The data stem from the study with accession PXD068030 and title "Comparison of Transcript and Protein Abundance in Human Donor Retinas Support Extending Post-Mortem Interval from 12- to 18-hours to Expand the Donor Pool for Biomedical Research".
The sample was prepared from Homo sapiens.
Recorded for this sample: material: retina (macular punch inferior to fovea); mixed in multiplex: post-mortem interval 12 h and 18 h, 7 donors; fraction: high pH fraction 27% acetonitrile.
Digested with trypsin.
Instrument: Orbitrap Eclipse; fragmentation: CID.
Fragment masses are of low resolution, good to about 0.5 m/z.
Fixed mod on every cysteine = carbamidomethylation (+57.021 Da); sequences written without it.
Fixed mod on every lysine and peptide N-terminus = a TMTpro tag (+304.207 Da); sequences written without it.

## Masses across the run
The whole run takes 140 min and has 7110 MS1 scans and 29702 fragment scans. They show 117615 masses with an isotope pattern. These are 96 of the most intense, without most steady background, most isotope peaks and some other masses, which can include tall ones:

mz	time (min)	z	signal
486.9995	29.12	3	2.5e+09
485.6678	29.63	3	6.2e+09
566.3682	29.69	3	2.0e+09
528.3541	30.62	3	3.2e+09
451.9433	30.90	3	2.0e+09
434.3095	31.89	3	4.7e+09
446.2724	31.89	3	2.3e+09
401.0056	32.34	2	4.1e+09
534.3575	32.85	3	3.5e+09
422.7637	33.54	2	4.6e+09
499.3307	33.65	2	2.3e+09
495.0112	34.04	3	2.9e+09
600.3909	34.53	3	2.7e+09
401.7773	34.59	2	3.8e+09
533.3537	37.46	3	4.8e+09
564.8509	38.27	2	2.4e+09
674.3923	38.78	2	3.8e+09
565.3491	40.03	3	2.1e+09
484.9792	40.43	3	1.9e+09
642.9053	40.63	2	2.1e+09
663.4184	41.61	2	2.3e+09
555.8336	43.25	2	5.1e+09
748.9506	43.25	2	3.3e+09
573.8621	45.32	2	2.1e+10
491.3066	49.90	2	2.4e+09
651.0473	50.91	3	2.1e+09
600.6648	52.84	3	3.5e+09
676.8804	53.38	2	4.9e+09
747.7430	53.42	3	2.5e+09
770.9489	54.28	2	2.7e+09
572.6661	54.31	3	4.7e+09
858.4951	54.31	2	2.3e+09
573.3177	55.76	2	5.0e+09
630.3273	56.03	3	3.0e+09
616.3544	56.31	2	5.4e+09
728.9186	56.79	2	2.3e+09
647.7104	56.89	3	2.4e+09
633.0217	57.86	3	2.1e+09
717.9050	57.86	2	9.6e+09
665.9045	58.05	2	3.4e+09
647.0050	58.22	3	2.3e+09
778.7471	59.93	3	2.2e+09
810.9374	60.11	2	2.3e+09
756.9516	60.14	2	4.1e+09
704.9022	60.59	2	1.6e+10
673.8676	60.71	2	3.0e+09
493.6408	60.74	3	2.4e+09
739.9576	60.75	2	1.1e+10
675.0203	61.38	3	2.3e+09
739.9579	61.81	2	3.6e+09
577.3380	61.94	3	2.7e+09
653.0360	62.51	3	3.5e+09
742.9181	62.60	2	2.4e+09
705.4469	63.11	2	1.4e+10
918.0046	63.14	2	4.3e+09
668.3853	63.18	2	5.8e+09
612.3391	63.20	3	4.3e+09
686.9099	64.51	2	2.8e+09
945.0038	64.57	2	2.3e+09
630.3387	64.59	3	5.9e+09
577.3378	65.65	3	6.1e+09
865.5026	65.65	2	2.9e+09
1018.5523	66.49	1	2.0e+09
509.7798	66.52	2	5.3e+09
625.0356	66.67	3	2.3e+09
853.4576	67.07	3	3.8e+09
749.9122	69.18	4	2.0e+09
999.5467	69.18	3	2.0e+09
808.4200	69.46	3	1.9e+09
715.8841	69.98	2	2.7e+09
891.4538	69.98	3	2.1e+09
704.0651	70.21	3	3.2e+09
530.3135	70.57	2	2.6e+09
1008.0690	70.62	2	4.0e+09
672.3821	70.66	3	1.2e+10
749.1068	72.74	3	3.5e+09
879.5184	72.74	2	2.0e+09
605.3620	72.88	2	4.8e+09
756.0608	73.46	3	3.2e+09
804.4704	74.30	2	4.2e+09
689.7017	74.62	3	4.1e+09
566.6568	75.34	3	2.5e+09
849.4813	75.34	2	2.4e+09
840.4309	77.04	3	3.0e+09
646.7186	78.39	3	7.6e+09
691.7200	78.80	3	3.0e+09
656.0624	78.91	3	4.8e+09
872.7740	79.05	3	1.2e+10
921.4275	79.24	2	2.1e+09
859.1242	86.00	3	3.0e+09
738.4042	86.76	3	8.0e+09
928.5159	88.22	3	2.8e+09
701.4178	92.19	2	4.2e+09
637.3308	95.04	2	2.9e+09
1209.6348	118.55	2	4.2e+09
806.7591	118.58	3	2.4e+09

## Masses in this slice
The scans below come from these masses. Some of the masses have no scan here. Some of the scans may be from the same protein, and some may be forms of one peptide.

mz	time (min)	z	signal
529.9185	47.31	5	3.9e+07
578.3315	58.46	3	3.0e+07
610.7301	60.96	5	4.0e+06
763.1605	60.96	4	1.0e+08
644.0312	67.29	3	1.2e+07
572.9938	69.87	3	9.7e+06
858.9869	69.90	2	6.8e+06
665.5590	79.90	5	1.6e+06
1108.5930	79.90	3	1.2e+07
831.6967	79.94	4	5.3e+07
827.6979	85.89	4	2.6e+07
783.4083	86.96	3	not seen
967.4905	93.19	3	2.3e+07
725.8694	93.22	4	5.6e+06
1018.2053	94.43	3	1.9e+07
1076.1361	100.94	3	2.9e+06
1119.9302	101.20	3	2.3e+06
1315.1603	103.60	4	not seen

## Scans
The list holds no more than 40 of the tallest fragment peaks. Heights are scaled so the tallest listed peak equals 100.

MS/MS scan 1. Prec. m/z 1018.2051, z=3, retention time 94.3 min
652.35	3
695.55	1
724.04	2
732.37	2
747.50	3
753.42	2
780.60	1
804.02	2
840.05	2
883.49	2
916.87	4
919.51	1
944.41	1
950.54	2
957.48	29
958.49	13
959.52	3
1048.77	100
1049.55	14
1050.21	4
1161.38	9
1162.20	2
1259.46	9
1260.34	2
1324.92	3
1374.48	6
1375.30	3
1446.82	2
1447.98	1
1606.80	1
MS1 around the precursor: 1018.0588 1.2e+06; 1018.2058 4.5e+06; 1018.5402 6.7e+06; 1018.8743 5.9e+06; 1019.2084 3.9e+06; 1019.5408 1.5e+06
Suggested sequence: EGDALELTCEAIGKPQPVMVTW - very likely, 90%
Peak annotations: 724.04 y10^2 | 732.37 y6 | 747.50 b11^2 | 919.51 b6 | 957.48 y8 | 958.49 y8 13C | 1048.77 b14^2 | 1161.38 b16^2 | 1259.46 b18^2 | 1324.92 b19^2 | 1374.48 b20^2 | 1606.80 b12

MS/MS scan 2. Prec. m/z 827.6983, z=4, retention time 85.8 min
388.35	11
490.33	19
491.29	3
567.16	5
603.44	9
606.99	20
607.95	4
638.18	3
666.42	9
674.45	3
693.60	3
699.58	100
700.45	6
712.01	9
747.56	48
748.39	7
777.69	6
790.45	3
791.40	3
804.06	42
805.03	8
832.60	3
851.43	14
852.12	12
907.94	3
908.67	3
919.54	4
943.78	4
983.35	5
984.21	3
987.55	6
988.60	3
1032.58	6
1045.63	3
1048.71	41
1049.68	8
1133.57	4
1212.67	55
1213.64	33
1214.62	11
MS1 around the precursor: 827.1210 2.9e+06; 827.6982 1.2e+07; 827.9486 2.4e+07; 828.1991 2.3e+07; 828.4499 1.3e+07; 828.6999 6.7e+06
Compared with scan 1, the neutral mass is about 255.17 Da heavier. Recurring here: that scan's b6, b11^2 and b14^2. Shifted by that mass, divided by the ion's charge: scan 1's y6 to 987.55 (y8 here), y8 to 1212.67 (y10 here), y10^2 to 851.43 (y12^2 here).
Suggested sequence: EGDALELTCEAIGKPQPVMVTWVR - very likely, 90%
Peak annotations: 606.99 y10^2 | 666.42 y15-18^3 | 712.01 b10^2 | 747.56 b11^2 | 790.45 b5 | 791.40 y6 | 804.06 b12^2 | 832.60 b13^2 | 851.43 y12^2 | 907.94 y13^2 | 919.54 b6 | 943.78 y14^2 | 987.55 y8 | 988.60 y8 13C | 1032.58 b7 | 1048.71 b14^2 | 1133.57 b8 | 1212.67 y10 | 1213.64 y10 13C

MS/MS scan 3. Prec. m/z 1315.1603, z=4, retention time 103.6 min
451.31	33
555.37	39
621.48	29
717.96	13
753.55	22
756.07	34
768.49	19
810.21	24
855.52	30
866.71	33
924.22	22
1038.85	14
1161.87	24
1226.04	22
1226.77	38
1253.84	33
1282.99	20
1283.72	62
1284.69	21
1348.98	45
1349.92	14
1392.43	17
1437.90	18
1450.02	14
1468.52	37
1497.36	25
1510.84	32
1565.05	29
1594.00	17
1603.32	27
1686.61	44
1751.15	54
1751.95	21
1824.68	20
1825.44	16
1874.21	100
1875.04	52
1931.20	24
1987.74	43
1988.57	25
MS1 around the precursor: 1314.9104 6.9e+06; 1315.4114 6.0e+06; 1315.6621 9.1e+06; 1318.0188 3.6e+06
Suggested sequence: TASIKPEVALLDTQDMENMSDDDGWEFVNLGDQQSFGIK picked at isotope +1 - likely, 75% / TASIKPEVALLDTQDMEN[Deamidated]MSDDDGWEFVNLGDQQSFGIK - long shot, 5% / something else - long shot, 20%
Either deamidation, or the instrument picked a heavier isotope.
Peak annotations under the best match: 451.31 y1 | 555.37 b5^2 | 621.48 y3 | 717.96 b8^2 | 753.55 b9^2 | 756.07 y11^2 | 768.49 y4 | 810.21 b10^2 | 855.52 y5 | 866.71 b11^2 | 924.22 b12^2 | 1038.85 b14^2 | 1161.87 b16^2 | 1226.04 b17^2 | 1226.77 y8 | 1283.72 y9 | 1284.69 y9 13C | 1348.98 b19^2 | 1392.43 b20^2 | 1450.02 b21^2 | 1468.52 y23^2 | 1510.84 y11 | 1565.05 b23^2 | 1686.61 b25^2 | 1751.15 b26^2 | 1824.68 b27^2 | 1874.21 b28^2 | 1931.20 b13-17 or b29^2 | 1987.74 b30^2

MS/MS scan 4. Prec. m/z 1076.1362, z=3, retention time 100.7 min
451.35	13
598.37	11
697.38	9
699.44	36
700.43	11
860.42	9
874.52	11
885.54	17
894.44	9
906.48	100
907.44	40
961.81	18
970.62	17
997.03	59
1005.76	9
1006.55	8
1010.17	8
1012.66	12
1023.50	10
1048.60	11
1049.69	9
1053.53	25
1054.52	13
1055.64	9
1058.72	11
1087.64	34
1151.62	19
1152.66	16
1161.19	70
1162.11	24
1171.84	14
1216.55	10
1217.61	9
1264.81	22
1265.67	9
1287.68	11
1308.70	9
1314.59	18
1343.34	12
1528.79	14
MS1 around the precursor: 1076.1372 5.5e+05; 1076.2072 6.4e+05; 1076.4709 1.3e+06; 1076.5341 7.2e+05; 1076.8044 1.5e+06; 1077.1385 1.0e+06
Suggested sequence: NWCEEQYSGGCYTAYFPPGIMTQY - very likely, 90%
Peak annotations: 894.44 b4 | 906.48 y8 | 907.44 y8 13C | 970.62 b13^2 | 997.03 b14-18^2 | 1023.50 b5 | 1053.53 y9 | 1054.52 y9 13C | 1087.64 b15^2 | 1151.62 b6 | 1152.66 b6 13C | 1161.19 b16^2 | 1216.55 y10 | 1217.61 y10 13C | 1287.68 y11 | 1314.59 b7 | 1343.34 b20^2

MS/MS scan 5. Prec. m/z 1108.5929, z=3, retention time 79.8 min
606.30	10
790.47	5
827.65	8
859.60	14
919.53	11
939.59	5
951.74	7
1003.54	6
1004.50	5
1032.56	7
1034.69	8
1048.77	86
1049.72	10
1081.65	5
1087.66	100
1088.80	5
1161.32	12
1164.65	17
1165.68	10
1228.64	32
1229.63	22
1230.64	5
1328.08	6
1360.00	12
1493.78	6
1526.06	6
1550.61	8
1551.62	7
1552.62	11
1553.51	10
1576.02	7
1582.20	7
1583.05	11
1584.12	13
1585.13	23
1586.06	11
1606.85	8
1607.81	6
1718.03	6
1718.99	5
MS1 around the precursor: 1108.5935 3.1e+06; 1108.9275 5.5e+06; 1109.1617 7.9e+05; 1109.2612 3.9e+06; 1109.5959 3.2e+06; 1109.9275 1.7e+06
Compared with scan 2, this peptide measures about 15.99 Da heavier. The peaks in common include scan 2's b5, b6, b7 and b14^2. Moved by the same mass, divided by the ion's charge: that scan's y8 to 1003.54, y10 to 1228.64, y12^2 to 859.60, y14^2 to 951.74.
Suggested sequence: EGDALELTCEAIGKPQPVM[Oxidation]VTWVR - very likely, 90%
Peak annotations: 606.30 b3 | 790.47 b5 | 859.60 y12^2 | 919.53 b6 | 951.74 y14^2 | 1003.54 y8 | 1004.50 y8 13C | 1032.56 b7 | 1048.77 b14^2 | 1161.32 b16^2 | 1228.64 y10 | 1229.63 y10 13C | 1360.00 y21^2 | 1493.78 b11 | 1526.06 b22^2 | 1606.85 b12 | 1607.81 b12 13C | 1718.03 y12 | 1718.99 y12 13C

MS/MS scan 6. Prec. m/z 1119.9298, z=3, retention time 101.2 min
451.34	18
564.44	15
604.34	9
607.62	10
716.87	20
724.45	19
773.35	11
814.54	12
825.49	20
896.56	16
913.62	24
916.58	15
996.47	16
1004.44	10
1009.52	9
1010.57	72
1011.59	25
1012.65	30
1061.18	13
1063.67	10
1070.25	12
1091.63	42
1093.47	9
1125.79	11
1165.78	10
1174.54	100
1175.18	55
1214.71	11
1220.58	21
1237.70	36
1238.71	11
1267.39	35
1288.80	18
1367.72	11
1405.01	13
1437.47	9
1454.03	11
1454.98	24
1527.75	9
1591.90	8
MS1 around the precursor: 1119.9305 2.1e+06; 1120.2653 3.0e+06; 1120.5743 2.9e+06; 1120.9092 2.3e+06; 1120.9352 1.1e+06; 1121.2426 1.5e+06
Suggested sequence: ADIPLVVLYDTSGEDDININATCLK - near certain, 99%
Peak annotations: 451.34 y1 | 564.44 y2 | 604.34 b3 | 724.45 y3 | 814.54 b5 | 825.49 y4 | 896.56 y5 | 913.62 b6 | 1004.44 b16^2 | 1010.57 y6 | 1011.59 y6 13C | 1012.65 b7 | 1061.18 b17^2 | 1125.79 b8 | 1165.78 b19-18^2 | 1174.54 b19^2 | 1237.70 y8 | 1238.71 y8 13C | 1267.39 b21^2 | 1288.80 b9 | 1591.90 b12

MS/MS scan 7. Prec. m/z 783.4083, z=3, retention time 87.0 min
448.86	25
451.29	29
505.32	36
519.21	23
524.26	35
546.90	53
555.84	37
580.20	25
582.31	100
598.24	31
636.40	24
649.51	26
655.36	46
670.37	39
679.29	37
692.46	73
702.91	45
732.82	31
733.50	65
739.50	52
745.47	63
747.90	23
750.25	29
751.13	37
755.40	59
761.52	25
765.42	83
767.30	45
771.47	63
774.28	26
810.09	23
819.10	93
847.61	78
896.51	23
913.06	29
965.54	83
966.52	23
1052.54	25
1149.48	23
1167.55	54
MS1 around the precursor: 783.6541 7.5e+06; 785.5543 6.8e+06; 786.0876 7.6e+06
Suggested sequence: DSIIYLTADSPNVMTTFR - very likely, 90%
Peak annotations: 448.86 b5^2 | 524.26 y4 | 655.36 y5 | 670.37 y12^2 | 692.46 b10^2 | 733.50 b4 | 847.61 b13^2 | 896.51 b5 | 965.54 y8 | 966.52 y8 13C | 1052.54 y9 | 1167.55 y10

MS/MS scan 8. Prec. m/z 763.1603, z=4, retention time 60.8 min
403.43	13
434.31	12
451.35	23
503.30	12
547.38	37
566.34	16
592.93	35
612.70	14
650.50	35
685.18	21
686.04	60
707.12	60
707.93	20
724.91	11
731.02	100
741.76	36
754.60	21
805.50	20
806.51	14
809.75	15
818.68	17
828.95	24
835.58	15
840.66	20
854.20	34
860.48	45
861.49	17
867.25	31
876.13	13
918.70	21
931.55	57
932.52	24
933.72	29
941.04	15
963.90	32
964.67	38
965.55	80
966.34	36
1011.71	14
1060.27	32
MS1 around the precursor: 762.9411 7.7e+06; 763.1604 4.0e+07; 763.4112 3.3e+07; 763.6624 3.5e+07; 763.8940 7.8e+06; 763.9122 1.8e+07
Suggested sequence: EIPTDAPWEAQHADKWDK - near certain, 99%
Peak annotations: 434.31 b1 | 451.35 y1 | 547.38 b2 | 566.34 y2 | 592.93 y4^2 | 650.50 y5^2 | 686.04 y6^2 | 731.02 y13^3 | 754.60 y7^2 | 818.68 y8^2 | 828.95 b16^3 | 840.66 b12^2 | 854.20 y9^2 | 860.48 b5 | 861.49 b5 13C | 876.13 b13^2 | 918.70 y10^2 | 931.55 b6 | 932.52 b6 13C | 933.72 b14^2 | 1011.71 y11^2 | 1060.27 y12^2

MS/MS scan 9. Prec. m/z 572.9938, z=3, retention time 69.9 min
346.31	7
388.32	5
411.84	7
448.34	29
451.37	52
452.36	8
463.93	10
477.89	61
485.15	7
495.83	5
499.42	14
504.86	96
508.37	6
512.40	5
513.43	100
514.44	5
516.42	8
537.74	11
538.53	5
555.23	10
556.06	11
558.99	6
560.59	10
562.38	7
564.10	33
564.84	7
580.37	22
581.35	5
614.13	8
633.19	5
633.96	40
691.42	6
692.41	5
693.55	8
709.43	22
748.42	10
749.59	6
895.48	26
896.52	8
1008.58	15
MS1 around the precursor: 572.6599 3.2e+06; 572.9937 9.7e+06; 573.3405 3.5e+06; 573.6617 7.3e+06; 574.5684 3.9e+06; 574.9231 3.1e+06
Suggested sequence: SLNEFLEEK - near certain, 99%
Peak annotations: 411.84 y4^2 | 448.34 b5^2 | 451.37 y1 | 452.36 y1 13C | 495.83 b6-18^2 | 504.86 b6^2 | 560.59 b7-18^2 | 562.38 y2-18 | 580.37 y2 | 581.35 y2 13C | 633.96 b8^2 | 691.42 y3-18 | 709.43 y3 | 748.42 b4 | 749.59 b4 13C | 895.48 b5 | 896.52 b5 13C | 1008.58 b6

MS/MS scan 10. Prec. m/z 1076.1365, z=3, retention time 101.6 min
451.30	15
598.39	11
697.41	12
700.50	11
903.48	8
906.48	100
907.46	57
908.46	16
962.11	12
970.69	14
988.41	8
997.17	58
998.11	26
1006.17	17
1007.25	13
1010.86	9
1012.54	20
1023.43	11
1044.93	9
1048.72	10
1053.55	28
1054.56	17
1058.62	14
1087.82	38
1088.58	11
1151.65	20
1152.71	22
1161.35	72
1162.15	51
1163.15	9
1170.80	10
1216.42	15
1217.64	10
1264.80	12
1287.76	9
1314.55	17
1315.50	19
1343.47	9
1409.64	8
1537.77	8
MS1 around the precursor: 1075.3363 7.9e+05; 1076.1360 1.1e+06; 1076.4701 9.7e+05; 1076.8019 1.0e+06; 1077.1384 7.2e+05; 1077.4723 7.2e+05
Same precursor as scan 4. The peaks in common include scan 4's b7, b13^2, b15^2, b16^2, b20^2, y8, y9 and y11.
Suggested sequence: NWCEEQYSGGCYTAYFPPGIMTQY - very likely, 90%
Peak annotations: 906.48 y8 | 907.46 y8 13C | 970.69 b13^2 | 997.17 b14-18^2 | 1006.17 b14^2 | 1023.43 b5 | 1053.55 y9 | 1054.56 y9 13C | 1087.82 b15^2 | 1151.65 b6 | 1161.35 b16^2 | 1287.76 y11 | 1314.55 b7 | 1343.47 b20^2

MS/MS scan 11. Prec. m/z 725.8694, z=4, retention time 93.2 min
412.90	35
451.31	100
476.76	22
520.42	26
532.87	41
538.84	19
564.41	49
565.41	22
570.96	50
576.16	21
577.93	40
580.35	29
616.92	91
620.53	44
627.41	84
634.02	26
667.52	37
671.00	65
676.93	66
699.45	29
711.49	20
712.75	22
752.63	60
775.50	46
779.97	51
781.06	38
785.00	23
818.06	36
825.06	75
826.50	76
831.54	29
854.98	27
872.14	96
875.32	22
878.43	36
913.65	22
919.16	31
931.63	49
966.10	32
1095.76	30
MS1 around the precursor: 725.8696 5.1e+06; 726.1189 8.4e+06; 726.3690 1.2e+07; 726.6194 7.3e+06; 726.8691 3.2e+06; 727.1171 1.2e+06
Suggested sequence: SEVEEWSDMYTVTSQLM[Oxidation]LK - near certain, 99%
Peak annotations: 412.90 y4^2 | 451.31 y1 | 476.76 y5^2 | 520.42 y6^2 | 564.41 y2 | 565.41 y2 13C | 570.96 y7^2 | 620.53 b3 or y8^2 | 634.02 b8^2 | 671.00 y9^2 | 699.45 b9^2 | 711.49 y3 | 752.63 y10^2 | 818.06 y11^2 | 831.54 b11^2 | 872.14 b12-18^2 | 875.32 y12^2 | 878.43 b5 | 919.16 y13^2 | 931.63 b13^2 | 966.10 b14-18^2 | 1095.76 b16^2

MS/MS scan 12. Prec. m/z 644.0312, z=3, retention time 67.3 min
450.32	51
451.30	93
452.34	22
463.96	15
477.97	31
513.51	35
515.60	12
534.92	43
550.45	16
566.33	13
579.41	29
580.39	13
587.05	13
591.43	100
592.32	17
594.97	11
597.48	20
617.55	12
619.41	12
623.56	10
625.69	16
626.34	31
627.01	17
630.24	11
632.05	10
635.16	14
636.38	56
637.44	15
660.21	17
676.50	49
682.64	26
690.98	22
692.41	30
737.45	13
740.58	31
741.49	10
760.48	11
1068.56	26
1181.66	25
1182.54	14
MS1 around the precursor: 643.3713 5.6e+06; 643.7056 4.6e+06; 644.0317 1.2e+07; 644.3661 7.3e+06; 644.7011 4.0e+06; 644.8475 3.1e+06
Suggested sequence: VFGESDELIGQK - near certain, 99%
Peak annotations: 451.30 y1 | 452.34 y1 13C | 534.92 b7^2 | 579.41 y2 | 591.43 b8^2 | 597.48 y8^2 | 619.41 y3-17 | 636.38 y3 | 637.44 y3 13C | 676.50 b10^2 | 737.45 b4 | 740.58 b11^2 | 1068.56 b7 | 1181.66 b8 | 1182.54 b8 13C

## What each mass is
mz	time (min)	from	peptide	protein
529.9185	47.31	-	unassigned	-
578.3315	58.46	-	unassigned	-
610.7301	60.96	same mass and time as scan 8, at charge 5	EIPTDAPWEAQHADKWDK	MAOA
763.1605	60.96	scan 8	EIPTDAPWEAQHADKWDK	MAOA
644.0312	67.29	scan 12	VFGESDELIGQK	TPI1
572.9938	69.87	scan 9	SLNEFLEEK	DYNC2H1
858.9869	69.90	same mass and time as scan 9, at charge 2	SLNEFLEEK	DYNC2H1
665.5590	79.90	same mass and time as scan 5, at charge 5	EGDALELTCEAIGKPQPVM[Oxidation]VTWVR	CADM1
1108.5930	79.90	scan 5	EGDALELTCEAIGKPQPVM[Oxidation]VTWVR	CADM1
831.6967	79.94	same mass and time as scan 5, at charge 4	EGDALELTCEAIGKPQPVM[Oxidation]VTWVR	CADM1
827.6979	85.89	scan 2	EGDALELTCEAIGKPQPVMVTWVR	CADM1
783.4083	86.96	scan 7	DSIIYLTADSPNVMTTFR	TRMT10C
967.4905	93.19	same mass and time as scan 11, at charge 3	SEVEEWSDMYTVTSQLM[Oxidation]LK	CADM1
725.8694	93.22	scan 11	SEVEEWSDMYTVTSQLM[Oxidation]LK	CADM1
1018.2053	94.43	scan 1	EGDALELTCEAIGKPQPVMVTW	CADM1
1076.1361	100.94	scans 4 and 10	NWCEEQYSGGCYTAYFPPGIMTQY	MAOA
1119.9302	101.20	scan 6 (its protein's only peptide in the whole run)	ADIPLVVLYDTSGEDDININATCLK	TDRD7 (rests on one peptide)
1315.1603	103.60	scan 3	TASIKPEVALLDTQDMENMSDDDGWEFVNLGDQQSFGIK picked at isotope +1 (uncertain)	IPO5

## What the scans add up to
- Scans 1, 2, 5 and 11: 3 peptides of Cell adhesion molecule 1 (CADM1, Q9BY67). These scans cover residues 190-208 and 259-282 of its 442 residues.
- Scans 4, 8 and 10: 2 peptides of Amine oxidase [flavin-containing] A (MAOA, P21397). These scans cover residues 137-154 and 396-419 of its 527 residues.